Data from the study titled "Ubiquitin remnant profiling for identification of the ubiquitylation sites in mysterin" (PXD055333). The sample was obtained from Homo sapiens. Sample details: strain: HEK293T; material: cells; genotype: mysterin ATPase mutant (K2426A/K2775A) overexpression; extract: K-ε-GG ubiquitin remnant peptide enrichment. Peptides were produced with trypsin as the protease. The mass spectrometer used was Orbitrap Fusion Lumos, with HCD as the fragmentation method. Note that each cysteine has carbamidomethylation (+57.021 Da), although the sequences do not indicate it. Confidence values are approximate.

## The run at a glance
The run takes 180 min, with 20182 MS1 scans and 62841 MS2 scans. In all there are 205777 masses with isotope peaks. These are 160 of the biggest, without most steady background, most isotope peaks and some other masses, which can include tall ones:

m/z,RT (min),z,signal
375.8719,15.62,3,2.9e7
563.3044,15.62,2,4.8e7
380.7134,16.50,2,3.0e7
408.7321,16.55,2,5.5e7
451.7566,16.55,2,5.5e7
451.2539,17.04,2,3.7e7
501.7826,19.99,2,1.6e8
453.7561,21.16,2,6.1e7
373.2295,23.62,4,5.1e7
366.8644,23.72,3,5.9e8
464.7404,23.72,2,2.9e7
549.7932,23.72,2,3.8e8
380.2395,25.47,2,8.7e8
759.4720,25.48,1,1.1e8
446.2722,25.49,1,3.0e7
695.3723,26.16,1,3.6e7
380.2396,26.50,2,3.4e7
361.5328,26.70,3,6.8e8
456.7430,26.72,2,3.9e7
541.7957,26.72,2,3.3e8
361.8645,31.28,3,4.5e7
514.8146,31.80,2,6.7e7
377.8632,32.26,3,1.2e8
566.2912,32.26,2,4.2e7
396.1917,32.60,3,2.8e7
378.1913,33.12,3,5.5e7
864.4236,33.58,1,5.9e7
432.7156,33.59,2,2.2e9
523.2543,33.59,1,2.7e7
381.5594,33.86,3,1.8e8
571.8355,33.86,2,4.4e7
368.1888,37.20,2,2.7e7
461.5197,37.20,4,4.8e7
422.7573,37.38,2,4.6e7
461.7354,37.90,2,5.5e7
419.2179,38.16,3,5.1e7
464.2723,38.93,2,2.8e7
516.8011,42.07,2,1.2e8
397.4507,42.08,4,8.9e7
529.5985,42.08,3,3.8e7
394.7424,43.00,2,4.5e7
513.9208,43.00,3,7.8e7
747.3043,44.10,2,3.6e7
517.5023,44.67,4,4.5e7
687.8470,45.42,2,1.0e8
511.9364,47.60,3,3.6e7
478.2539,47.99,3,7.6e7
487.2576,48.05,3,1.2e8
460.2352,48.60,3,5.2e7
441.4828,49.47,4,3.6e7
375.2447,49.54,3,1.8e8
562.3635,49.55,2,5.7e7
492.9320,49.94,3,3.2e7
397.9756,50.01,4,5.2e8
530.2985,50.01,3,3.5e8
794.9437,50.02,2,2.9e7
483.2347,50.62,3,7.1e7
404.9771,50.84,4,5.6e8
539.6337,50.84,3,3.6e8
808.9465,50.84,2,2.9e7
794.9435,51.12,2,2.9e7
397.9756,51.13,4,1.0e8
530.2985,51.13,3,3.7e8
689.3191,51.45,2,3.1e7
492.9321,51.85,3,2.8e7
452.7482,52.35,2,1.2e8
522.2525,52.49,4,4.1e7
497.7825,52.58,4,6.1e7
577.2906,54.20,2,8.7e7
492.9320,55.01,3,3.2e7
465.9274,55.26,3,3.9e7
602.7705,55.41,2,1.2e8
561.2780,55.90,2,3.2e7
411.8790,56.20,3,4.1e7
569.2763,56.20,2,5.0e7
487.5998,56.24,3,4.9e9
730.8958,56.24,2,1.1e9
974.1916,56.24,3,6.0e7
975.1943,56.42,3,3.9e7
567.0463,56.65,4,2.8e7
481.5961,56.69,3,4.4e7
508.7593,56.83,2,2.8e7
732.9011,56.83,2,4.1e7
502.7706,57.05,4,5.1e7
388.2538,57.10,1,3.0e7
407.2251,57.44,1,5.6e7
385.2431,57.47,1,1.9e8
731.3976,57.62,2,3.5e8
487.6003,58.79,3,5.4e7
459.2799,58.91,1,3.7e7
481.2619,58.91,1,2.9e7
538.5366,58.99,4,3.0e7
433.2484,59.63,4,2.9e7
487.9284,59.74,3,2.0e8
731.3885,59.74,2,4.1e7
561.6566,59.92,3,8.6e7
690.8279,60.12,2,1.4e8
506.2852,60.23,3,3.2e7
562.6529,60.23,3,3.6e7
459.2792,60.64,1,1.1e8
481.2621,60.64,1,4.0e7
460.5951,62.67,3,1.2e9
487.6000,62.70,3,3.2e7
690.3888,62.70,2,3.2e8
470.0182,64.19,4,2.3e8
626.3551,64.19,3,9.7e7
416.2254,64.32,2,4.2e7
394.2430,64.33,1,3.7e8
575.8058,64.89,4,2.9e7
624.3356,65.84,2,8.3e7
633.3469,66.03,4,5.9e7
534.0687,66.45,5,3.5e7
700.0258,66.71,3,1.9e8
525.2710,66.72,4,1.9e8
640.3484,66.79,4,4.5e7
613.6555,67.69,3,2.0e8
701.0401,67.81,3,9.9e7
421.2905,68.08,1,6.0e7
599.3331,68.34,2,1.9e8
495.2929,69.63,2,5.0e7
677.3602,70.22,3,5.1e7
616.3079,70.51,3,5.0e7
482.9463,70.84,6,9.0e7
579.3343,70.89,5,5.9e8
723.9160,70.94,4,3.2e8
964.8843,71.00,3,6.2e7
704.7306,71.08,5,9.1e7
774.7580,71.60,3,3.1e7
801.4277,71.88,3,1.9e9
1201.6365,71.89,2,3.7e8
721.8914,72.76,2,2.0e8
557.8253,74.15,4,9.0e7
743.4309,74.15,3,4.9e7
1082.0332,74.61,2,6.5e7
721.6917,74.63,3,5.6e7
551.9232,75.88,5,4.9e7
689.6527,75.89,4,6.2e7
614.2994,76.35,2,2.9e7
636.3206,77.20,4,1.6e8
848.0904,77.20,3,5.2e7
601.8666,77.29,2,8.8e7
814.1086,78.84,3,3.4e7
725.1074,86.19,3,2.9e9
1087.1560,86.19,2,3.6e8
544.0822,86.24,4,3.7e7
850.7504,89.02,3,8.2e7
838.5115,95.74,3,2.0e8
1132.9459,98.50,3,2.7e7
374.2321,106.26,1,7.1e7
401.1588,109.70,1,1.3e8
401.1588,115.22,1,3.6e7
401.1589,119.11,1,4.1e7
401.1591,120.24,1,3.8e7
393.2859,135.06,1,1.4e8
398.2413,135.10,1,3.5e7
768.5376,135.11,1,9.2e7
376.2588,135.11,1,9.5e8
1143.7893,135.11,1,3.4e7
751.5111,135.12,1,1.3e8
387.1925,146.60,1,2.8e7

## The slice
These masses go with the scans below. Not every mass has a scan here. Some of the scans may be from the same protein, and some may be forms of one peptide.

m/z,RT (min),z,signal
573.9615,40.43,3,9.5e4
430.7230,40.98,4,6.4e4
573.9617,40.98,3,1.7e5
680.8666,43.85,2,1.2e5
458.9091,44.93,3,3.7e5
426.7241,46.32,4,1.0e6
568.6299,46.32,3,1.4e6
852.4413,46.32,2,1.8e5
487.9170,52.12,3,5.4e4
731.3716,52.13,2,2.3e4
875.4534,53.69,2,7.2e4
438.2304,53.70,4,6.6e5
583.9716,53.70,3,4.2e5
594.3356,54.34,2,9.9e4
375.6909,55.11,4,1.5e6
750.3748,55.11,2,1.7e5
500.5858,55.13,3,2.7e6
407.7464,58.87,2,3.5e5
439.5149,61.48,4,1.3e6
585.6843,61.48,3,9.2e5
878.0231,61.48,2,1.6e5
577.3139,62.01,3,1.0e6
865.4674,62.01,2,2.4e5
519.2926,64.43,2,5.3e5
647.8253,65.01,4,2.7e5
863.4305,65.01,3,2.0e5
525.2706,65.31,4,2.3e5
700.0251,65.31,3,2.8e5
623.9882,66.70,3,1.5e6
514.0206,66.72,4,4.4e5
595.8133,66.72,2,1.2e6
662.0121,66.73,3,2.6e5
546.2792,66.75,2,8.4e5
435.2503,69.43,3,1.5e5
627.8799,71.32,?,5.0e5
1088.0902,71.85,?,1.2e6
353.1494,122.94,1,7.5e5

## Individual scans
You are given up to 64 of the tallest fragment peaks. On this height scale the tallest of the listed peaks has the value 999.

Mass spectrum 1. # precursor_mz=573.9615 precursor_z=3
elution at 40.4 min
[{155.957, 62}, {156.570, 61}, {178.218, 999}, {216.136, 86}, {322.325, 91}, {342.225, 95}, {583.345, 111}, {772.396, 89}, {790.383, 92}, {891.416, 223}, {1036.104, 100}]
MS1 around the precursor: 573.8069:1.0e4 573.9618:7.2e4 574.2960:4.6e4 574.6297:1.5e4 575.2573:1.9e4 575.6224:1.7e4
Interpretation: KGVAINM(ox)VTEEDK(gg)R
Confidence in the match: about even
Other candidates: none found
Source protein: Eukaryotic initiation factor 4A-I (EIF4A1, P60842), if the peptide is right
Matched peaks:
[{155.957, 62} [?], {156.570, 61} [?], {178.218, 999} [?], {216.136, 86} [?], {322.325, 91} [?], {342.225, 95} [?], {583.345, 111} [b_6], {772.396, 89} [?], {790.383, 92} [y_5], {891.416, 223} [y_6], {1036.104, 100} [?]]

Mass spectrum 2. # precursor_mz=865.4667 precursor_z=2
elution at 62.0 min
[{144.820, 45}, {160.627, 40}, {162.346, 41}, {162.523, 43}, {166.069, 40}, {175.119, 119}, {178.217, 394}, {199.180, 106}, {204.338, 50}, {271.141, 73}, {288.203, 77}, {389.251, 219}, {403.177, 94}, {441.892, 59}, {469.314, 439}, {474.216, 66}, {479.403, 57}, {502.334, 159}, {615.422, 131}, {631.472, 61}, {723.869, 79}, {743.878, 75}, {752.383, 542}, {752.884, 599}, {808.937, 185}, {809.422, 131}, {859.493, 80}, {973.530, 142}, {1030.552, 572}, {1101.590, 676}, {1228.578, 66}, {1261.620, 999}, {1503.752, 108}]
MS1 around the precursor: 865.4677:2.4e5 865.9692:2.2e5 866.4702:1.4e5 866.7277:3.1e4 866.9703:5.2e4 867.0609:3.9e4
Interpretation: ILK(gg)CAGNEDIITLR
Confidence in the match: almost certain
Other candidates: none found
Source protein: Proliferating cell nuclear antigen (PCNA, P12004)
Matched peaks:
[{144.820, 45} [?], {160.627, 40} [?], {162.346, 41} [?], {162.523, 43} [?], {166.069, 40} [?], {175.119, 119} [y_1], {178.217, 394} [?], {199.180, 106} [a_2], {204.338, 50} [?], {271.141, 73} [?], {288.203, 77} [y_2], {389.251, 219} [y_3], {403.177, 94} [internal K(gg)C], {441.892, 59} [?], {469.314, 439} [b_3], {474.216, 66} [internal K(gg)CA], {479.403, 57} [?], {502.334, 159} [y_4], {615.422, 131} [y_5], {631.472, 61} [?], {723.869, 79} [?], {743.878, 75} [?], {752.383, 542} [y_12^2+], {752.884, 599} [y_12^2+ M+1], {808.937, 185} [?], {809.422, 131} [?], {859.493, 80} [y_7], {973.530, 142} [y_8], {1030.552, 572} [y_9], {1101.590, 676} [y_10], {1228.578, 66} [?], {1261.620, 999} [y_11], {1503.752, 108} [y_12]]

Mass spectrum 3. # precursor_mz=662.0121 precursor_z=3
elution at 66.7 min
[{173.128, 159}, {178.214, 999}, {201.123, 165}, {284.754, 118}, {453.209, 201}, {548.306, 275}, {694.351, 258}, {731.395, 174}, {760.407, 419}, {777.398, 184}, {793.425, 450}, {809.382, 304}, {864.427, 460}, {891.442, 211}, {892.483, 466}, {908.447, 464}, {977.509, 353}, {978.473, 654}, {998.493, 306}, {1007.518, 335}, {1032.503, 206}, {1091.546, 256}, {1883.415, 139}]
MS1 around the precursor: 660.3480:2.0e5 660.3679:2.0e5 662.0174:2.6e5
Interpretation: DLSHIGDAVVISCAKDGVK
Confidence in the match: highly likely
Other candidates: none found
Source protein: Proliferating cell nuclear antigen (PCNA, P12004)
Matched peaks:
[{173.128, 159} [?], {178.214, 999} [?], {201.123, 165} [a_2], {284.754, 118} [?], {453.209, 201} [b_4], {548.306, 275} [?], {694.351, 258} [?], {731.395, 174} [?], {760.407, 419} [?], {777.398, 184} [y_7], {793.425, 450} [?], {809.382, 304} [b_8], {864.427, 460} [y_8], {891.442, 211} [?], {892.483, 466} [?], {908.447, 464} [b_9], {977.509, 353} [y_9], {978.473, 654} [?], {998.493, 306} [?], {1007.518, 335} [b_10], {1032.503, 206} [?], {1091.546, 256} [?], {1883.415, 139} [?]]

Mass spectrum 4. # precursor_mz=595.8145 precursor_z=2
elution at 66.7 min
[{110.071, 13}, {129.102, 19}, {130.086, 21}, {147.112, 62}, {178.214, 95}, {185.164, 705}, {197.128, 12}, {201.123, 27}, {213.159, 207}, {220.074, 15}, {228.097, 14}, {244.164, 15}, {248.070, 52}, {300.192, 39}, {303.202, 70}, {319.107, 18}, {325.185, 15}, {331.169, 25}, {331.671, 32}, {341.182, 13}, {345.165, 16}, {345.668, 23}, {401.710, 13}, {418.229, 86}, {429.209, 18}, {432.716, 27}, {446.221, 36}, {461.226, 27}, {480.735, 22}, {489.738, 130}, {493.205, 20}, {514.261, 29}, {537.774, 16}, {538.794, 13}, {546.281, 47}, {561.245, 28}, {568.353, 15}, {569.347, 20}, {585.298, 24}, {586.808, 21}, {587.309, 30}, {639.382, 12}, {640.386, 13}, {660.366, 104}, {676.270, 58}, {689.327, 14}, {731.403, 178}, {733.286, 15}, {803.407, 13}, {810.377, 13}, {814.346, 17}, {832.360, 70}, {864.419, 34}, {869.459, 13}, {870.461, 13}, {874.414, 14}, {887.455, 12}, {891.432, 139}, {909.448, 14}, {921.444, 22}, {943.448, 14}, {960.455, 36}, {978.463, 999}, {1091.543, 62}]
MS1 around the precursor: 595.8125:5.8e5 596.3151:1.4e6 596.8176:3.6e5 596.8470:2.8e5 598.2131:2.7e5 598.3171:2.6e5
Interpretation: VISCAK(gg)DGVK
Confidence in the match: almost certain
Other candidates: none found
Source protein: Proliferating cell nuclear antigen (PCNA, P12004)
Matched peaks:
[{110.071, 13} [?], {129.102, 19} [y_1-H2O], {130.086, 21} [y_1-NH3], {147.112, 62} [y_1], {178.214, 95} [?], {185.164, 705} [a_2], {197.128, 12} [?], {201.123, 27} [internal IS], {213.159, 207} [b_2], {220.074, 15} [internal SC-CO], {228.097, 14} [?], {244.164, 15} [?], {248.070, 52} [internal SC], {300.192, 39} [b_3], {303.202, 70} [y_3], {319.107, 18} [internal SCA], {325.185, 15} [?], {331.169, 25} [?], {331.671, 32} [?], {341.182, 13} [?], {345.165, 16} [?], {345.668, 23} [?], {401.710, 13} [?], {418.229, 86} [y_4], {429.209, 18} [internal AK(gg)D], {432.716, 27} [?], {446.221, 36} [y_7^2+], {461.226, 27} [?], {480.735, 22} [y_8-H2O^2+], {489.738, 130} [y_8^2+], {493.205, 20} [?], {514.261, 29} [internal K(gg)DGV], {537.774, 16} [?], {538.794, 13} [?], {546.281, 47} [y_9^2+], {561.245, 28} [internal SCAK(gg)], {568.353, 15} [?], {569.347, 20} [?], {585.298, 24} [?], {586.808, 21} [parent-H2O^2+], {587.309, 30} [parent-H2O^2+ M+1], {639.382, 12} [?], {640.386, 13} [?], {660.366, 104} [y_5], {676.270, 58} [?], {689.327, 14} [?], {731.403, 178} [y_6], {733.286, 15} [?], {803.407, 13} [?], {810.377, 13} [?], {814.346, 17} [?], {832.360, 70} [?], {864.419, 34} [?], {869.459, 13} [?], {870.461, 13} [?], {874.414, 14} [y_7-NH3], {887.455, 12} [?], {891.432, 139} [y_7], {909.448, 14} [?], {921.444, 22} [?], {943.448, 14} [?], {960.455, 36} [y_8-H2O], {978.463, 999} [y_8], {1091.543, 62} [y_9]]

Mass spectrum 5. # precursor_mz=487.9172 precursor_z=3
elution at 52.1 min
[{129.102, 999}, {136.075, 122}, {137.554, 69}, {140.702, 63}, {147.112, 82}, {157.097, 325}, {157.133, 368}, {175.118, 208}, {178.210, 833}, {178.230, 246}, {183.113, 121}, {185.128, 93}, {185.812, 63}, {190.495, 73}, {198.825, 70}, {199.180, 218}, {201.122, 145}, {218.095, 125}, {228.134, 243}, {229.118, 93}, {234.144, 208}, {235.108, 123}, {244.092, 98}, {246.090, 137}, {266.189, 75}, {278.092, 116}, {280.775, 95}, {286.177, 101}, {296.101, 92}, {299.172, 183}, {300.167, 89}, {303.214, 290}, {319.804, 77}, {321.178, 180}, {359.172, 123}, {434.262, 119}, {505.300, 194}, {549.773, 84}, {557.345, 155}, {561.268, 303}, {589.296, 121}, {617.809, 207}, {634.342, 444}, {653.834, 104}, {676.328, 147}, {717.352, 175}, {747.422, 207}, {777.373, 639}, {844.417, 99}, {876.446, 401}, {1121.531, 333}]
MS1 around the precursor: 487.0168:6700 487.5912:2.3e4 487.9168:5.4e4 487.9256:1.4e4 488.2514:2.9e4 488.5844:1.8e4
Interpretation: GVAINMVTEEDKR
Confidence in the match: almost certain
Other candidates: none found
Source protein: Eukaryotic initiation factor 4A-I (EIF4A1, P60842)
Matched peaks:
[{129.102, 999} [a_2], {136.075, 122} [?], {137.554, 69} [?], {140.702, 63} [?], {147.112, 82} [?], {157.097, 325} [b_2], {157.133, 368} [?], {175.118, 208} [y_1], {178.210, 833} [?], {178.230, 246} [?], {183.113, 121} [?], {185.128, 93} [?], {185.812, 63} [?], {190.495, 73} [?], {198.825, 70} [?], {199.180, 218} [?], {201.122, 145} [?], {218.095, 125} [?], {228.134, 243} [b_3], {229.118, 93} [?], {234.144, 208} [?], {235.108, 123} [?], {244.092, 98} [?], {246.090, 137} [?], {266.189, 75} [?], {278.092, 116} [?], {280.775, 95} [?], {286.177, 101} [?], {296.101, 92} [?], {299.172, 183} [internal AIN], {300.167, 89} [?], {303.214, 290} [y_2], {319.804, 77} [?], {321.178, 180} [?], {359.172, 123} [internal INM], {434.262, 119} [?], {505.300, 194} [?], {549.773, 84} [?], {557.345, 155} [?], {561.268, 303} [y_9^2+], {589.296, 121} [?], {617.809, 207} [y_10^2+], {634.342, 444} [?], {653.834, 104} [?], {676.328, 147} [y_5], {717.352, 175} [?], {747.422, 207} [?], {777.373, 639} [y_6], {844.417, 99} [?], {876.446, 401} [y_7], {1121.531, 333} [y_9]]

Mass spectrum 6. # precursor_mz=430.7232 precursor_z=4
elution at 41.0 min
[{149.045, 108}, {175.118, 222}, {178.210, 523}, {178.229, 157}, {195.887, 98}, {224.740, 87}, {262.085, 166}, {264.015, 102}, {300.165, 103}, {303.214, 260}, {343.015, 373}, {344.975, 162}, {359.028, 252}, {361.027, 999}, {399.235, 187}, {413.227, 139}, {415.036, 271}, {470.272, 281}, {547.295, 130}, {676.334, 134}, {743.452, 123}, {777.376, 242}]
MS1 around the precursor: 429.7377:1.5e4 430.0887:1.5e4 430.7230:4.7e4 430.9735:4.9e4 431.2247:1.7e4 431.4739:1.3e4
Against scan 5, the neutral mass is about 258.13 Da heavier. Shared peaks include scan 5's y_1, y_2, y_5 and y_6.
Interpretation: K(gg)GVAINM(ox)VTEEDKR
Confidence in the match: almost certain
Other candidates: none found
Source protein: Eukaryotic initiation factor 4A-I (EIF4A1, P60842)
Matched peaks:
[{149.045, 108} [?], {175.118, 222} [y_1], {178.210, 523} [?], {178.229, 157} [?], {195.887, 98} [?], {224.740, 87} [?], {262.085, 166} [?], {264.015, 102} [?], {300.165, 103} [b_2], {303.214, 260} [y_2], {343.015, 373} [?], {344.975, 162} [?], {359.028, 252} [?], {361.027, 999} [?], {399.235, 187} [b_3], {413.227, 139} [?], {415.036, 271} [?], {470.272, 281} [b_4], {547.295, 130} [?], {676.334, 134} [y_5], {743.452, 123} [?], {777.376, 242} [y_6]]

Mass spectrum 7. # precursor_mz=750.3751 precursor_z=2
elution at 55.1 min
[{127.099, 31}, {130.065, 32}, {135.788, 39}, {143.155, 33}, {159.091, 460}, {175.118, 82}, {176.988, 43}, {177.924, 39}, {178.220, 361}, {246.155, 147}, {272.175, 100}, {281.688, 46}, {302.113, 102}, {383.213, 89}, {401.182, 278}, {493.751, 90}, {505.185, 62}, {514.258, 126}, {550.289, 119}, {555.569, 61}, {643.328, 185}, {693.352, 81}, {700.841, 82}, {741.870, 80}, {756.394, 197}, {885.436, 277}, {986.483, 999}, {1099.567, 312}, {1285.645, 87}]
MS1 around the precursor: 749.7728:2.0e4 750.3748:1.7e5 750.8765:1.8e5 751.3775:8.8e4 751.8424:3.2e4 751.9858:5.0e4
Interpretation: VDWLTEK(gg)MHAR
Confidence in the match: almost certain
Other candidates: none found
Source protein: Eukaryotic initiation factor 4A-I (EIF4A1, P60842) (or a close relative)
Matched peaks:
[{127.099, 31} [?], {130.065, 32} [?], {135.788, 39} [?], {143.155, 33} [?], {159.091, 460} [immonium W], {175.118, 82} [y_1], {176.988, 43} [?], {177.924, 39} [?], {178.220, 361} [?], {246.155, 147} [y_2], {272.175, 100} [?], {281.688, 46} [?], {302.113, 102} [internal DW], {383.213, 89} [y_3], {401.182, 278} [b_3], {493.751, 90} [b_7^2+], {505.185, 62} [?], {514.258, 126} [b_4], {550.289, 119} [y_8^2+], {555.569, 61} [?], {643.328, 185} [y_9^2+], {693.352, 81} [?], {700.841, 82} [y_10^2+], {741.870, 80} [parent-NH3^2+], {756.394, 197} [y_5], {885.436, 277} [y_6], {986.483, 999} [b_7], {1099.567, 312} [y_8], {1285.645, 87} [y_9]]

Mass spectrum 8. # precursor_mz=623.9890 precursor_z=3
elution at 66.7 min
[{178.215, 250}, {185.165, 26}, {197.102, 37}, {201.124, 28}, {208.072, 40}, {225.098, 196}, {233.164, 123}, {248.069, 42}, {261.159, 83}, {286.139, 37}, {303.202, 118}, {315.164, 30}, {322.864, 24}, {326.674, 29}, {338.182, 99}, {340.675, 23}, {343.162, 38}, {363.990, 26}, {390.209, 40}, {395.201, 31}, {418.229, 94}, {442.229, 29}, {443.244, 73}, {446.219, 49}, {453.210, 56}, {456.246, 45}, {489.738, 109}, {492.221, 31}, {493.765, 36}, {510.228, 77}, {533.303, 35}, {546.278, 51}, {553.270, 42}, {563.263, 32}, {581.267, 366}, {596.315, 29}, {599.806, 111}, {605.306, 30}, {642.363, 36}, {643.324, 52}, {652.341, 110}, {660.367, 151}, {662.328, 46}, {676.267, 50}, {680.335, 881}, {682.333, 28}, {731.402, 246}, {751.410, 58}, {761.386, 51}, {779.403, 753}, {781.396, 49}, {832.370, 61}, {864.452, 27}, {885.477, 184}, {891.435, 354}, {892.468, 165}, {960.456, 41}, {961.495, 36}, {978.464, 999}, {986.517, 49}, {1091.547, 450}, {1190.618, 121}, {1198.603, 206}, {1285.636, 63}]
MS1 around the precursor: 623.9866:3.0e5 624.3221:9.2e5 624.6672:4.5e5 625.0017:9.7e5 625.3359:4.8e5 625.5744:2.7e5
Relative to scan 4, the neutral mass is about 679.33 Da heavier. The two peak together, so the shorter may have broken off the longer in the ion source. Shared peaks include scan 4's y_5, y_6, y_7, y_7^2+, y_8, y_8^2+, y_9 and y_9^2+.
Interpretation: SHIGDAVVISCAK(gg)DGVK
Confidence in the match: almost certain
Other candidates: none found
Source protein: Proliferating cell nuclear antigen (PCNA, P12004)
Matched peaks:
[{178.215, 250} [?], {185.165, 26} [?], {197.102, 37} [a_2], {201.124, 28} [internal IS], {208.072, 40} [?], {225.098, 196} [b_2], {233.164, 123} [?], {248.069, 42} [internal SC], {261.159, 83} [?], {286.139, 37} [internal IGD], {303.202, 118} [y_3], {315.164, 30} [?], {322.864, 24} [?], {326.674, 29} [?], {338.182, 99} [b_3], {340.675, 23} [b_7^2+], {343.162, 38} [internal GDAV], {363.990, 26} [?], {390.209, 40} [b_8^2+], {395.201, 31} [b_4], {418.229, 94} [y_4], {442.229, 29} [?], {443.244, 73} [?], {446.219, 49} [y_7^2+], {453.210, 56} [?], {456.246, 45} [?], {489.738, 109} [y_8^2+], {492.221, 31} [b_5-H2O], {493.765, 36} [?], {510.228, 77} [b_5], {533.303, 35} [?], {546.278, 51} [y_9^2+], {553.270, 42} [a_6], {563.263, 32} [?], {581.267, 366} [b_6], {596.315, 29} [?], {599.806, 111} [?], {605.306, 30} [?], {642.363, 36} [y_5-H2O], {643.324, 52} [?], {652.341, 110} [a_7], {660.367, 151} [y_5], {662.328, 46} [b_7-H2O], {676.267, 50} [?], {680.335, 881} [b_7], {682.333, 28} [?], {731.402, 246} [y_6], {751.410, 58} [a_8], {761.386, 51} [b_8-H2O], {779.403, 753} [b_8], {781.396, 49} [?], {832.370, 61} [?], {864.452, 27} [?], {885.477, 184} [?], {891.435, 354} [y_7], {892.468, 165} [?], {960.456, 41} [y_8-H2O], {961.495, 36} [?], {978.464, 999} [y_8], {986.517, 49} [?], {1091.547, 450} [y_9], {1190.618, 121} [y_10], {1198.603, 206} [?], {1285.636, 63} [?]]

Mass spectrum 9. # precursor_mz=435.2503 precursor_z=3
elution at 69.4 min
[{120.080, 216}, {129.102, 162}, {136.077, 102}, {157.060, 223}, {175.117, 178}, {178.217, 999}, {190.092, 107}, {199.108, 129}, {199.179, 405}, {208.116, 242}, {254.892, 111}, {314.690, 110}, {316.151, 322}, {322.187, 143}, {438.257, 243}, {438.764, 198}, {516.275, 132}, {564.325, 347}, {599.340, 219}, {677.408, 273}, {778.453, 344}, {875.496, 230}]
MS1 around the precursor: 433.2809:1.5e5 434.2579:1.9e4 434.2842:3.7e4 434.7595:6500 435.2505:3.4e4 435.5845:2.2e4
Interpretation: SDLIPTIK(gg)FR
Confidence in the match: almost certain
Other candidates: none found
Source protein: DNA replication complex GINS protein PSF1 (GINS1, Q14691)
Matched peaks:
[{120.080, 216} [immonium F], {129.102, 162} [?], {136.077, 102} [?], {157.060, 223} [?], {175.117, 178} [y_1], {178.217, 999} [?], {190.092, 107} [?], {199.108, 129} [internal PT], {199.179, 405} [?], {208.116, 242} [?], {254.892, 111} [?], {314.690, 110} [?], {316.151, 322} [b_3], {322.187, 143} [y_2], {438.257, 243} [y_6^2+], {438.764, 198} [?], {516.275, 132} [?], {564.325, 347} [y_3], {599.340, 219} [?], {677.408, 273} [y_4], {778.453, 344} [y_5], {875.496, 230} [y_6]]

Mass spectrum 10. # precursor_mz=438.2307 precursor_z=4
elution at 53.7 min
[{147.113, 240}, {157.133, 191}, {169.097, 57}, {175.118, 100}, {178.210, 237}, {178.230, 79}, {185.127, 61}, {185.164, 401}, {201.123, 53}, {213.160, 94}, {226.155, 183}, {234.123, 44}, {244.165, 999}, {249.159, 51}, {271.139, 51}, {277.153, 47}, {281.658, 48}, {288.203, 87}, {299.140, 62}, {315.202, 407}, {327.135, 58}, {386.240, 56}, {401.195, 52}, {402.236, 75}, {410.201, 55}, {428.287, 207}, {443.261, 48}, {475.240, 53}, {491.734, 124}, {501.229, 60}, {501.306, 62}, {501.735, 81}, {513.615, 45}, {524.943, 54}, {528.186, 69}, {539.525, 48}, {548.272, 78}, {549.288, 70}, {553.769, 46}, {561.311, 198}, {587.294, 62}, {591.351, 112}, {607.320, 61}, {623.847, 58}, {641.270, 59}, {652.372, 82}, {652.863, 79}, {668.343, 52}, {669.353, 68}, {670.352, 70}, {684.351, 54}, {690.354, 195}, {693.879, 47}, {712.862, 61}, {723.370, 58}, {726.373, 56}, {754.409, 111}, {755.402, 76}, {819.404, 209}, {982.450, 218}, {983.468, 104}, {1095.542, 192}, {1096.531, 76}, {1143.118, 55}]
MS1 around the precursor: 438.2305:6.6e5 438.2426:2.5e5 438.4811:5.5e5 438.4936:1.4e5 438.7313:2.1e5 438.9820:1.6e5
Interpretation: IADM(ox)GHLK(gg)YYLAPK
Confidence in the match: almost certain
Other candidates: none found
Source protein: Proliferating cell nuclear antigen (PCNA, P12004)
Matched peaks:
[{147.113, 240} [y_1], {157.133, 191} [a_2], {169.097, 57} [?], {175.118, 100} [?], {178.210, 237} [?], {178.230, 79} [?], {185.127, 61} [b_2], {185.164, 401} [?], {201.123, 53} [?], {213.160, 94} [?], {226.155, 183} [y_2-H2O], {234.123, 44} [?], {244.165, 999} [y_2], {249.159, 51} [?], {271.139, 51} [?], {277.153, 47} [?], {281.658, 48} [?], {288.203, 87} [?], {299.140, 62} [?], {315.202, 407} [y_3], {327.135, 58} [?], {386.240, 56} [?], {401.195, 52} [?], {402.236, 75} [?], {410.201, 55} [?], {428.287, 207} [y_4], {443.261, 48} [?], {475.240, 53} [?], {491.734, 124} [?], {501.229, 60} [?], {501.306, 62} [?], {501.735, 81} [?], {513.615, 45} [?], {524.943, 54} [?], {528.186, 69} [?], {539.525, 48} [?], {548.272, 78} [?], {549.288, 70} [?], {553.769, 46} [?], {561.311, 198} [?], {587.294, 62} [?], {591.351, 112} [y_5], {607.320, 61} [?], {623.847, 58} [y_9^2+], {641.270, 59} [b_6], {652.372, 82} [?], {652.863, 79} [?], {668.343, 52} [?], {669.353, 68} [?], {670.352, 70} [?], {684.351, 54} [?], {690.354, 195} [b_7-CH4SO], {693.879, 47} [?], {712.862, 61} [?], {723.370, 58} [?], {726.373, 56} [?], {754.409, 111} [y_6], {755.402, 76} [?], {819.404, 209} [?], {982.450, 218} [?], {983.468, 104} [?], {1095.542, 192} [?], {1096.531, 76} [?], {1143.118, 55} [?]]

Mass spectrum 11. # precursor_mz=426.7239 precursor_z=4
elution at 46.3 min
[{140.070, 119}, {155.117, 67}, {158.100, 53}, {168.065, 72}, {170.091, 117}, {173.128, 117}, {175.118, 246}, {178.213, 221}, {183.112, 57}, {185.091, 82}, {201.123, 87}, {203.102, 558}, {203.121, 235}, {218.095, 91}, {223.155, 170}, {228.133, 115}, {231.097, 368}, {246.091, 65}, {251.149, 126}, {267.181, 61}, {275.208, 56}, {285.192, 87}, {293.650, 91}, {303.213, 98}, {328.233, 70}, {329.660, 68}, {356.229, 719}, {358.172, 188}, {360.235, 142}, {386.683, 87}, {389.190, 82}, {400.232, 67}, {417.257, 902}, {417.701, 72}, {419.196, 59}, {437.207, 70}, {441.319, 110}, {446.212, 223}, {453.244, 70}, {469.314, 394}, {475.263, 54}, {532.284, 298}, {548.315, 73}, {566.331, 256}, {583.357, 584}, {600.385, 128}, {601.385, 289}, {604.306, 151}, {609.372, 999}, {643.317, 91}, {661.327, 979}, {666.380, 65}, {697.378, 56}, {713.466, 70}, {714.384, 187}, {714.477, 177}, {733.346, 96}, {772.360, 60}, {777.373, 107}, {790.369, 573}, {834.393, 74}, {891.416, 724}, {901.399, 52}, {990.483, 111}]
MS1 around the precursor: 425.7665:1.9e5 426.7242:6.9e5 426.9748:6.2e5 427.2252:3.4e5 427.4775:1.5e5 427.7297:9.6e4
Interpretation: KGVAINMVTEEDK(gg)R
Confidence in the match: almost certain
Other candidates: none found
Source protein: Eukaryotic initiation factor 4A-I (EIF4A1, P60842)
Matched peaks:
[{140.070, 119} [?], {155.117, 67} [?], {158.100, 53} [?], {168.065, 72} [?], {170.091, 117} [?], {173.128, 117} [internal VT-CO], {175.118, 246} [y_1], {178.213, 221} [?], {183.112, 57} [internal VT-H2O], {185.091, 82} [?], {201.123, 87} [internal VT], {203.102, 558} [internal TE-CO], {203.121, 235} [?], {218.095, 91} [internal NM-CO], {223.155, 170} [?], {228.133, 115} [internal IN], {231.097, 368} [internal TE], {246.091, 65} [internal NM], {251.149, 126} [?], {267.181, 61} [b_3-H2O], {275.208, 56} [?], {285.192, 87} [b_3], {293.650, 91} [?], {303.213, 98} [?], {328.233, 70} [a_4], {329.660, 68} [?], {356.229, 719} [b_4], {358.172, 188} [internal DK(gg)], {360.235, 142} [?], {386.683, 87} [y_5-H2O^2+], {389.190, 82} [?], {400.232, 67} [y_2-NH3], {417.257, 902} [y_2], {417.701, 72} [?], {419.196, 59} [?], {437.207, 70} [y_6-H2O^2+], {441.319, 110} [a_5], {446.212, 223} [y_6^2+], {453.244, 70} [?], {469.314, 394} [b_5], {475.263, 54} [?], {532.284, 298} [y_3], {548.315, 73} [?], {566.331, 256} [b_6-NH3], {583.357, 584} [b_6], {600.385, 128} [?], {601.385, 289} [?], {604.306, 151} [?], {609.372, 999} [?], {643.317, 91} [y_4-H2O], {661.327, 979} [y_4], {666.380, 65} [?], {697.378, 56} [?], {713.466, 70} [?], {714.384, 187} [?], {714.477, 177} [?], {733.346, 96} [?], {772.360, 60} [y_5-H2O], {777.373, 107} [?], {790.369, 573} [y_5], {834.393, 74} [?], {891.416, 724} [y_6], {901.399, 52} [?], {990.483, 111} [y_7]]

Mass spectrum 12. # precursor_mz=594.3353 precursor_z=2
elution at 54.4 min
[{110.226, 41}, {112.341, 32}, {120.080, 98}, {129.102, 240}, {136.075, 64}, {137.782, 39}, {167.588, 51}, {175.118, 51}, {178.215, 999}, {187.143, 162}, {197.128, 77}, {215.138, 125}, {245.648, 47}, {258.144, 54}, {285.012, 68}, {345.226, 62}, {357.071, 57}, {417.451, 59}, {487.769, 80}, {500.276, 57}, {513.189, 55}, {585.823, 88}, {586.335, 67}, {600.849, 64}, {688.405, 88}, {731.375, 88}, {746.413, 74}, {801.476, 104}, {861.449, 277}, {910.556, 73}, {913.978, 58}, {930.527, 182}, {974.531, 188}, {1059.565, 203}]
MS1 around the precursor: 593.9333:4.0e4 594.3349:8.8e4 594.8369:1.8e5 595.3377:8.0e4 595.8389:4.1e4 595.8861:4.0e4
Interpretation: KEELTLEGIR
Confidence in the match: almost certain
Other candidates: none found
Source protein: Eukaryotic initiation factor 4A-I (EIF4A1, P60842)
Matched peaks:
[{110.226, 41} [?], {112.341, 32} [?], {120.080, 98} [?], {129.102, 240} [?], {136.075, 64} [?], {137.782, 39} [?], {167.588, 51} [?], {175.118, 51} [y_1], {178.215, 999} [?], {187.143, 162} [?], {197.128, 77} [?], {215.138, 125} [?], {245.648, 47} [?], {258.144, 54} [b_2], {285.012, 68} [?], {345.226, 62} [y_3], {357.071, 57} [?], {417.451, 59} [?], {487.769, 80} [?], {500.276, 57} [b_4], {513.189, 55} [?], {585.823, 88} [parent-NH3^2+], {586.335, 67} [?], {600.849, 64} [?], {688.405, 88} [y_6], {731.375, 88} [?], {746.413, 74} [?], {801.476, 104} [y_7], {861.449, 277} [?], {910.556, 73} [?], {913.978, 58} [?], {930.527, 182} [y_8], {974.531, 188} [?], {1059.565, 203} [y_9]]

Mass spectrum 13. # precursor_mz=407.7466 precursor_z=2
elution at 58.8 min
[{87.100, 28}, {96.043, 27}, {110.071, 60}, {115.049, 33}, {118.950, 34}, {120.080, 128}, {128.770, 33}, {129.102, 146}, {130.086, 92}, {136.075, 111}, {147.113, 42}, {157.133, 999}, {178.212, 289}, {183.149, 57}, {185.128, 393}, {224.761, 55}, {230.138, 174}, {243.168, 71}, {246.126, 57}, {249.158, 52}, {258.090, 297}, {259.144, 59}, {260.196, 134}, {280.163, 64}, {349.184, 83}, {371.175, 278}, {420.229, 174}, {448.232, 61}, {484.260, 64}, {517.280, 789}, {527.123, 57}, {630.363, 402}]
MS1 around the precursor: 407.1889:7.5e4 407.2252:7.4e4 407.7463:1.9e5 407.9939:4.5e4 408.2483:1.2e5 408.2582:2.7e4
Interpretation: AILPCIK
Confidence in the match: about even
Other candidates: AIIPCIK - about even
Source protein: Eukaryotic initiation factor 4A-I (EIF4A1, P60842) (or a close relative)
Matched peaks, taking the likeliest candidate:
[{87.100, 28} [?], {96.043, 27} [?], {110.071, 60} [?], {115.049, 33} [?], {118.950, 34} [?], {120.080, 128} [?], {128.770, 33} [?], {129.102, 146} [y_1-H2O], {130.086, 92} [y_1-NH3], {136.075, 111} [?], {147.113, 42} [y_1], {157.133, 999} [a_2], {178.212, 289} [?], {183.149, 57} [?], {185.128, 393} [b_2], {224.761, 55} [?], {230.138, 174} [?], {243.168, 71} [y_2-NH3], {246.126, 57} [?], {249.158, 52} [?], {258.090, 297} [internal PC], {259.144, 59} [y_4^2+], {260.196, 134} [y_2], {280.163, 64} [?], {349.184, 83} [?], {371.175, 278} [internal LPC], {420.229, 174} [y_3], {448.232, 61} [?], {484.260, 64} [internal ILPC], {517.280, 789} [y_4], {527.123, 57} [?], {630.363, 402} [y_5]]

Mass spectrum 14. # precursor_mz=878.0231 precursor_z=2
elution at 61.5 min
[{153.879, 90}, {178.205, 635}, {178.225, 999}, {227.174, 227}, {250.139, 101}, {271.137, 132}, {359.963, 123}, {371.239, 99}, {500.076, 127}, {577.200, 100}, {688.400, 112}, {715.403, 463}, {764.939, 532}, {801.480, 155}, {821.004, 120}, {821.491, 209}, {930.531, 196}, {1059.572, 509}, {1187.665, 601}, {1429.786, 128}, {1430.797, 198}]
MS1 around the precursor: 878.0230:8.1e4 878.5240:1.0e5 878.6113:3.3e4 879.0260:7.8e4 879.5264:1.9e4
Relative to scan 12, this peptide measures about 567.38 Da heavier. The peaks in common include scan 12's y_6, y_7, y_8 and y_9.
Interpretation: ILVK(gg)KEELTLEGIR
Confidence in the match: almost certain
Other candidates: none found
Source protein: Eukaryotic initiation factor 4A-I (EIF4A1, P60842)
Matched peaks:
[{153.879, 90} [?], {178.205, 635} [?], {178.225, 999} [?], {227.174, 227} [b_2], {250.139, 101} [?], {271.137, 132} [?], {359.963, 123} [?], {371.239, 99} [internal K(gg)K], {500.076, 127} [?], {577.200, 100} [?], {688.400, 112} [y_6], {715.403, 463} [y_11^2+], {764.939, 532} [y_12^2+], {801.480, 155} [y_7], {821.004, 120} [?], {821.491, 209} [y_13^2+], {930.531, 196} [y_8], {1059.572, 509} [y_9], {1187.665, 601} [y_10], {1429.786, 128} [y_11], {1430.797, 198} [y_11 M+1]]

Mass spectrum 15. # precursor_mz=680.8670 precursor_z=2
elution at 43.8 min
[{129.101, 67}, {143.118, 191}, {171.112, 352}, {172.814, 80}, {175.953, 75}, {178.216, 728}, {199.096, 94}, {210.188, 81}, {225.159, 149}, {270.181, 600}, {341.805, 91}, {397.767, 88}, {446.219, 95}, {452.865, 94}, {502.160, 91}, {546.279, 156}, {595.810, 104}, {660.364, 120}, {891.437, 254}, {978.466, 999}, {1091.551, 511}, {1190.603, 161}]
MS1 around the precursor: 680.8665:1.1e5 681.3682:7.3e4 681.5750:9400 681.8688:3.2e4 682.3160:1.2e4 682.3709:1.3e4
Against scan 4, this peptide measures about 170.11 Da heavier. The peaks in common include scan 4's y_5, y_7, y_7^2+, y_8, y_9 and y_9^2+.
Interpretation: AVVISCAK(gg)DGVK
Confidence in the match: more likely than not
Other candidates: AVVISCAKDGVK(gg) - less likely
Source protein: Proliferating cell nuclear antigen (PCNA, P12004)
Matched peaks, taking the likeliest candidate:
[{129.101, 67} [y_1-H2O], {143.118, 191} [a_2], {171.112, 352} [b_2], {172.814, 80} [?], {175.953, 75} [?], {178.216, 728} [?], {199.096, 94} [?], {210.188, 81} [?], {225.159, 149} [?], {270.181, 600} [b_3], {341.805, 91} [?], {397.767, 88} [?], {446.219, 95} [y_7^2+], {452.865, 94} [?], {502.160, 91} [?], {546.279, 156} [y_9^2+], {595.810, 104} [y_10^2+], {660.364, 120} [y_5], {891.437, 254} [y_7], {978.466, 999} [y_8], {1091.551, 511} [y_9], {1190.603, 161} [y_10]]

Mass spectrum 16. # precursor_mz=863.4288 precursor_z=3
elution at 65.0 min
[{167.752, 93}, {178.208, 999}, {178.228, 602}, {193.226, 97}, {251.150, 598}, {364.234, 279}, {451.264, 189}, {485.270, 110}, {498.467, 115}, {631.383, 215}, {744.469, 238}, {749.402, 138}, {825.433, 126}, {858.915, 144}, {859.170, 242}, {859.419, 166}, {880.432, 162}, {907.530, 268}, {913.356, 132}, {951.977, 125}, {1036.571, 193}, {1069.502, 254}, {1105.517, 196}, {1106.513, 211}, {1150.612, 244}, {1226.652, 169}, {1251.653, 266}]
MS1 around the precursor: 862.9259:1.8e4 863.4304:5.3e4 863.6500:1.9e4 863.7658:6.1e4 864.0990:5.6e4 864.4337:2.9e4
Interpretation: LHISPSNMTNQNTNEYLEK(gg)IK
Confidence in the match: almost certain
Other candidates: none found
Source protein: Histone deacetylase 1 (HDAC1, Q13547)
Matched peaks:
[{167.752, 93} [?], {178.208, 999} [?], {178.228, 602} [?], {193.226, 97} [?], {251.150, 598} [b_2], {364.234, 279} [b_3], {451.264, 189} [b_4], {485.270, 110} [internal LEK(gg)], {498.467, 115} [?], {631.383, 215} [y_4], {744.469, 238} [y_5], {749.402, 138} [b_7], {825.433, 126} [?], {858.915, 144} [?], {859.170, 242} [?], {859.419, 166} [?], {880.432, 162} [b_8], {907.530, 268} [y_6], {913.356, 132} [?], {951.977, 125} [?], {1036.571, 193} [y_7], {1069.502, 254} [y_17^2+], {1105.517, 196} [?], {1106.513, 211} [?], {1150.612, 244} [y_8], {1226.652, 169} [?], {1251.653, 266} [y_9]]

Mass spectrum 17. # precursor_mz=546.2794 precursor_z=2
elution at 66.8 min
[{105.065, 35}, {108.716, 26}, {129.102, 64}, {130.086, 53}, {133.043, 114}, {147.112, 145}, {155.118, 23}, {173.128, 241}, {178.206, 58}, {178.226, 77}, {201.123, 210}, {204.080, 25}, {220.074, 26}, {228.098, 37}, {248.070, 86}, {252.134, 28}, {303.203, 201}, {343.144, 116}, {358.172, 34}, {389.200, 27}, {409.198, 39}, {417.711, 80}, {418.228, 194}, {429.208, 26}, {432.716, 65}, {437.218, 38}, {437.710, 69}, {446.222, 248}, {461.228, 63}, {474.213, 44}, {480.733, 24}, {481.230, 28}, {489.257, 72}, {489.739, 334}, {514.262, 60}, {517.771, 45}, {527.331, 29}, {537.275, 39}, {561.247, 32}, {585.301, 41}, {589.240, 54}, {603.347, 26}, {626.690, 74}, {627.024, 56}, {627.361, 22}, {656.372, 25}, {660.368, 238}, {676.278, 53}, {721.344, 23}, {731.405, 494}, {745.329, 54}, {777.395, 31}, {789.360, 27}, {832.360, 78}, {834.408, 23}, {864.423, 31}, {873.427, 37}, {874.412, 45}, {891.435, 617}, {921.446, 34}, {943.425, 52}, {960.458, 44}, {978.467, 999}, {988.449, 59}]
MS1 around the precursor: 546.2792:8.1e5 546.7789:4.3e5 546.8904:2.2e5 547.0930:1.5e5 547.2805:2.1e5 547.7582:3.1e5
Compared with scan 4, the neutral mass is about 99.07 Da lighter. The two peak together, so the shorter may have broken off the longer in the ion source. Shared peaks include scan 4's y_3, y_4, y_5, y_6, y_7, y_7^2+, y_8 and y_8^2+. Shifted by that mass: that scan's b_3 to 201.123 (b_2 here).
Interpretation: ISCAK(gg)DGVK
Confidence in the match: almost certain
Other candidates: none found
Source protein: Proliferating cell nuclear antigen (PCNA, P12004)
Matched peaks:
[{105.065, 35} [?], {108.716, 26} [?], {129.102, 64} [y_1-H2O], {130.086, 53} [y_1-NH3], {133.043, 114} [immonium C(cam)], {147.112, 145} [y_1], {155.118, 23} [?], {173.128, 241} [a_2], {178.206, 58} [?], {178.226, 77} [?], {201.123, 210} [b_2], {204.080, 25} [?], {220.074, 26} [internal SC-CO], {228.098, 37} [?], {248.070, 86} [internal SC], {252.134, 28} [?], {303.203, 201} [y_3], {343.144, 116} [b_3-H2O], {358.172, 34} [internal K(gg)D], {389.200, 27} [?], {409.198, 39} [?], {417.711, 80} [?], {418.228, 194} [y_4], {429.208, 26} [internal AK(gg)D], {432.716, 65} [?], {437.218, 38} [y_7-H2O^2+], {437.710, 69} [y_7-NH3^2+], {446.222, 248} [y_7^2+], {461.228, 63} [?], {474.213, 44} [internal CAK(gg)], {480.733, 24} [y_8-H2O^2+], {481.230, 28} [y_8-H2O^2+ M+1], {489.257, 72} [?], {489.739, 334} [y_8^2+], {514.262, 60} [internal K(gg)DGV], {517.771, 45} [?], {527.331, 29} [?], {537.275, 39} [parent-H2O^2+], {561.247, 32} [internal SCAK(gg)], {585.301, 41} [?], {589.240, 54} [internal CAK(gg)D], {603.347, 26} [?], {626.690, 74} [?], {627.024, 56} [?], {627.361, 22} [?], {656.372, 25} [?], {660.368, 238} [y_5], {676.278, 53} [?], {721.344, 23} [?], {731.405, 494} [y_6], {745.329, 54} [?], {777.395, 31} [?], {789.360, 27} [b_6], {832.360, 78} [?], {834.408, 23} [?], {864.423, 31} [?], {873.427, 37} [y_7-H2O], {874.412, 45} [y_7-NH3], {891.435, 617} [y_7], {921.446, 34} [?], {943.425, 52} [?], {960.458, 44} [y_8-H2O], {978.467, 999} [y_8], {988.449, 59} [?]]

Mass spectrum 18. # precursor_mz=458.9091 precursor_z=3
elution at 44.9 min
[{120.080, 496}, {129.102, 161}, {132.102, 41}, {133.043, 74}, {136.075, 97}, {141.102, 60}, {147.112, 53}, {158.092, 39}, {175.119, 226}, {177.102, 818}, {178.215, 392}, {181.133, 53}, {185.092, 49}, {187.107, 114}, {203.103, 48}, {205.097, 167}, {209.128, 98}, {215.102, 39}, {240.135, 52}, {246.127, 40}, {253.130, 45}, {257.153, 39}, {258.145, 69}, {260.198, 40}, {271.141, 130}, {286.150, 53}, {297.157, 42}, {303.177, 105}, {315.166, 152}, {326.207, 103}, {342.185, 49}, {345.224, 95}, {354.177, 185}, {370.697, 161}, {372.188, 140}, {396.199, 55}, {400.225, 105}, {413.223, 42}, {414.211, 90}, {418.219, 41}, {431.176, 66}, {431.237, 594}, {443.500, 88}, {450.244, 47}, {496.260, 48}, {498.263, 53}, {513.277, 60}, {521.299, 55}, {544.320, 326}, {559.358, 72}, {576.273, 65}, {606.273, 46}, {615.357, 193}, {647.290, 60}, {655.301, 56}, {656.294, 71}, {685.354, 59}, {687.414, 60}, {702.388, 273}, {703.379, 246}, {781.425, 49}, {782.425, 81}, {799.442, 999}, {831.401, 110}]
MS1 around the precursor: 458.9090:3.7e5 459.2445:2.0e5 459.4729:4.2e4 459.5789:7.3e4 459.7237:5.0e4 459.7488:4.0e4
Interpretation: GFEK(gg)PSAIQQR
Confidence in the match: almost certain
Other candidates: none found
Source protein: Eukaryotic initiation factor 4A-I (EIF4A1, P60842) (or a close relative)
Matched peaks:
[{120.080, 496} [immonium F], {129.102, 161} [?], {132.102, 41} [?], {133.043, 74} [?], {136.075, 97} [?], {141.102, 60} [?], {147.112, 53} [?], {158.092, 39} [y_1-NH3], {175.119, 226} [y_1], {177.102, 818} [a_2], {178.215, 392} [?], {181.133, 53} [?], {185.092, 49} [internal PS], {187.107, 114} [?], {203.103, 48} [?], {205.097, 167} [b_2], {209.128, 98} [?], {215.102, 39} [?], {240.135, 52} [?], {246.127, 40} [?], {253.130, 45} [?], {257.153, 39} [?], {258.145, 69} [?], {260.198, 40} [?], {271.141, 130} [?], {286.150, 53} [y_2-NH3], {297.157, 42} [?], {303.177, 105} [y_2], {315.166, 152} [?], {326.207, 103} [?], {342.185, 49} [?], {345.224, 95} [?], {354.177, 185} [internal EK(gg)-H2O], {370.697, 161} [?], {372.188, 140} [internal EK(gg)], {396.199, 55} [?], {400.225, 105} [y_7^2+], {413.223, 42} [y_3-H2O], {414.211, 90} [y_3-NH3], {418.219, 41} [?], {431.176, 66} [?], {431.237, 594} [y_3], {443.500, 88} [?], {450.244, 47} [?], {496.260, 48} [?], {498.263, 53} [internal K(gg)PSA], {513.277, 60} [?], {521.299, 55} [y_8^2+], {544.320, 326} [y_4], {559.358, 72} [?], {576.273, 65} [b_4], {606.273, 46} [?], {615.357, 193} [y_5], {647.290, 60} [?], {655.301, 56} [?], {656.294, 71} [?], {685.354, 59} [y_6-NH3], {687.414, 60} [?], {702.388, 273} [y_6], {703.379, 246} [?], {781.425, 49} [y_7-H2O], {782.425, 81} [y_7-NH3], {799.442, 999} [y_7], {831.401, 110} [b_7]]

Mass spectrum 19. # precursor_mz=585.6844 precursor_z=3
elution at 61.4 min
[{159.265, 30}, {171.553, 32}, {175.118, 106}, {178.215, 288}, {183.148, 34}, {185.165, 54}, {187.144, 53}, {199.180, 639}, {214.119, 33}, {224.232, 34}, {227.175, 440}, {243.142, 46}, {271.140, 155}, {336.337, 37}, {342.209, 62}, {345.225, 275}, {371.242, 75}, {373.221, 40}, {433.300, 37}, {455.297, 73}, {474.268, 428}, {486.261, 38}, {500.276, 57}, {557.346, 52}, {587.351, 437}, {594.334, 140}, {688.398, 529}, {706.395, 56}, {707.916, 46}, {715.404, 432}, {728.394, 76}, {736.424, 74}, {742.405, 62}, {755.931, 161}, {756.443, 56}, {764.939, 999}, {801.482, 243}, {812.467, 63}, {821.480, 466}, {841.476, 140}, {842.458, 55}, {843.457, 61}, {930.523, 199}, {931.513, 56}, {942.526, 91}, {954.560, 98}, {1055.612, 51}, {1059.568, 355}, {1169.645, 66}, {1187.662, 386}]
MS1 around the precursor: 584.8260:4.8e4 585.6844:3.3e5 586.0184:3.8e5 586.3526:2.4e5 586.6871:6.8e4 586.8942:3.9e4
Same neutral mass as scan 14, at another charge and at about the same time. The peaks in common include that scan's y_6, y_7, y_8, y_9, y_10, y_11^2+, y_12^2+ and y_13^2+.
Interpretation: ILVK(gg)KEELTLEGIR
Confidence in the match: almost certain
Other candidates: none found
Source protein: Eukaryotic initiation factor 4A-I (EIF4A1, P60842)
Matched peaks:
[{159.265, 30} [?], {171.553, 32} [?], {175.118, 106} [y_1], {178.215, 288} [?], {183.148, 34} [?], {185.165, 54} [?], {187.144, 53} [?], {199.180, 639} [a_2], {214.119, 33} [?], {224.232, 34} [?], {227.175, 440} [b_2], {243.142, 46} [?], {271.140, 155} [?], {336.337, 37} [?], {342.209, 62} [?], {345.225, 275} [y_3], {371.242, 75} [internal K(gg)K], {373.221, 40} [?], {433.300, 37} [?], {455.297, 73} [internal LVK(gg)], {474.268, 428} [y_4], {486.261, 38} [?], {500.276, 57} [?], {557.346, 52} [?], {587.351, 437} [y_5], {594.334, 140} [y_10^2+], {688.398, 529} [y_6], {706.395, 56} [y_11-H2O^2+], {707.916, 46} [?], {715.404, 432} [y_11^2+], {728.394, 76} [?], {736.424, 74} [?], {742.405, 62} [?], {755.931, 161} [y_12-H2O^2+], {756.443, 56} [?], {764.939, 999} [y_12^2+], {801.482, 243} [y_7], {812.467, 63} [y_13-H2O^2+], {821.480, 466} [y_13^2+], {841.476, 140} [?], {842.458, 55} [?], {843.457, 61} [?], {930.523, 199} [y_8], {931.513, 56} [?], {942.526, 91} [?], {954.560, 98} [b_7], {1055.612, 51} [?], {1059.568, 355} [y_9], {1169.645, 66} [y_10-H2O], {1187.662, 386} [y_10]]

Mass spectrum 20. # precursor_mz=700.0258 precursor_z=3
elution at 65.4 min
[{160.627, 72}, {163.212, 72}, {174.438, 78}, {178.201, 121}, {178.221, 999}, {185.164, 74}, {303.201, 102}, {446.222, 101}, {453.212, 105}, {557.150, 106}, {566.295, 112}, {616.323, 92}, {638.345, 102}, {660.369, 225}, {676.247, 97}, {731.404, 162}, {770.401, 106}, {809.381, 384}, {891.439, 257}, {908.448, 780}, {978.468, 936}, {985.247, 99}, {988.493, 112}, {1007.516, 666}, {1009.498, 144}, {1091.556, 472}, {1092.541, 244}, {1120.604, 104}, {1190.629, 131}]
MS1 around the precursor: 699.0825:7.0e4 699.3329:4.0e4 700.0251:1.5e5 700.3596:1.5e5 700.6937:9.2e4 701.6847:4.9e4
Against scan 3, this peptide measures about 114.04 Da heavier. The peaks in common include scan 3's b_4, b_8, b_9 and b_10. Shifted by that mass: scan 3's y_7 to 891.439, y_8 to 978.468, y_9 to 1091.556.
Interpretation: DLSHIGDAVVISCAK(gg)DGVK
Confidence in the match: almost certain
Other candidates: none found
Source protein: Proliferating cell nuclear antigen (PCNA, P12004)
Matched peaks:
[{160.627, 72} [?], {163.212, 72} [?], {174.438, 78} [?], {178.201, 121} [?], {178.221, 999} [?], {185.164, 74} [?], {303.201, 102} [y_3], {446.222, 101} [y_7^2+], {453.212, 105} [b_4], {557.150, 106} [?], {566.295, 112} [b_5], {616.323, 92} [?], {638.345, 102} [?], {660.369, 225} [y_5], {676.247, 97} [?], {731.404, 162} [y_6], {770.401, 106} [?], {809.381, 384} [b_8], {891.439, 257} [y_7], {908.448, 780} [b_9], {978.468, 936} [y_8], {985.247, 99} [?], {988.493, 112} [?], {1007.516, 666} [b_10], {1009.498, 144} [?], {1091.556, 472} [y_9], {1092.541, 244} [?], {1120.604, 104} [b_11], {1190.629, 131} [y_10]]

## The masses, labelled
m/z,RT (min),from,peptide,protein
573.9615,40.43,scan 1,KGVAINM(ox)VTEEDK(gg)R (uncertain),"EIF4A1, if the peptide is right"
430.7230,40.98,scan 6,K(gg)GVAINM(ox)VTEEDKR,EIF4A1
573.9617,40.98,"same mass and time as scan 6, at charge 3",K(gg)GVAINM(ox)VTEEDKR,EIF4A1
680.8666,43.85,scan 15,AVVISCAK(gg)DGVK (site uncertain),PCNA
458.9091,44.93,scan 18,GFEK(gg)PSAIQQR,EIF4A1 (or a close relative)
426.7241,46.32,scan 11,KGVAINMVTEEDK(gg)R,EIF4A1
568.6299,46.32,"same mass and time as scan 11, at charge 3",KGVAINMVTEEDK(gg)R,EIF4A1
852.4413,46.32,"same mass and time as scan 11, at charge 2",KGVAINMVTEEDK(gg)R,EIF4A1
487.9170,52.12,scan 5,GVAINMVTEEDKR,EIF4A1
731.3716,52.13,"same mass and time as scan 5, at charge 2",GVAINMVTEEDKR,EIF4A1
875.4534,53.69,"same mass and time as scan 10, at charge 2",IADM(ox)GHLK(gg)YYLAPK,PCNA
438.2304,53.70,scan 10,IADM(ox)GHLK(gg)YYLAPK,PCNA
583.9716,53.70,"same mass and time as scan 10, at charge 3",IADM(ox)GHLK(gg)YYLAPK,PCNA
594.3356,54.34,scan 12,KEELTLEGIR,EIF4A1
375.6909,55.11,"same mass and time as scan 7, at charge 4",VDWLTEK(gg)MHAR,EIF4A1 (or a close relative)
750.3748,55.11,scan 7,VDWLTEK(gg)MHAR,EIF4A1 (or a close relative)
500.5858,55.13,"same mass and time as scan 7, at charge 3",VDWLTEK(gg)MHAR,EIF4A1 (or a close relative)
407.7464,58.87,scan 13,AILPCIK (I or L uncertain),EIF4A1 (or a close relative)
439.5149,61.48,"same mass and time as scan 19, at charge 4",ILVK(gg)KEELTLEGIR,EIF4A1
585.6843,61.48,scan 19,ILVK(gg)KEELTLEGIR,EIF4A1
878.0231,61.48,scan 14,ILVK(gg)KEELTLEGIR,EIF4A1
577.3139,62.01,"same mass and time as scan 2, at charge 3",ILK(gg)CAGNEDIITLR,PCNA
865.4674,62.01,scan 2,ILK(gg)CAGNEDIITLR,PCNA
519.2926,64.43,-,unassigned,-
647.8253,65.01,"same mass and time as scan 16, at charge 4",LHISPSNMTNQNTNEYLEK(gg)IK,HDAC1
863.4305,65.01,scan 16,LHISPSNMTNQNTNEYLEK(gg)IK,HDAC1
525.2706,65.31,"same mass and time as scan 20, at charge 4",DLSHIGDAVVISCAK(gg)DGVK,PCNA
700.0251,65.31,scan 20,DLSHIGDAVVISCAK(gg)DGVK,PCNA
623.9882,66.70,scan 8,SHIGDAVVISCAK(gg)DGVK,PCNA
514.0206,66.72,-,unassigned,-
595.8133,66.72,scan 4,VISCAK(gg)DGVK,PCNA
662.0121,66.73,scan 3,DLSHIGDAVVISCAKDGVK,PCNA
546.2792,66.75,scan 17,ISCAK(gg)DGVK,PCNA
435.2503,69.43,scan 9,SDLIPTIK(gg)FR,GINS1
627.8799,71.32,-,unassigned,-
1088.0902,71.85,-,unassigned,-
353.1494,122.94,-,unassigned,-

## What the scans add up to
- Scans 2, 3, 4, 8, 10, 15, 17 and 20: 7 peptides of Proliferating cell nuclear antigen (PCNA, P12004). These scans cover residues 78-91, 150-168 and 241-254 of its 261 residues.
- Scans 5, 6, 7, 11, 12, 13, 14, 18 and 19: 7 peptides of Eukaryotic initiation factor 4A-I (EIF4A1, P60842). These scans cover residues 51-68, 234-247, 285-295 and 369-382 of its 406 residues. 3 of the peptides could also come from a close relative. Scan 1 may belong here too.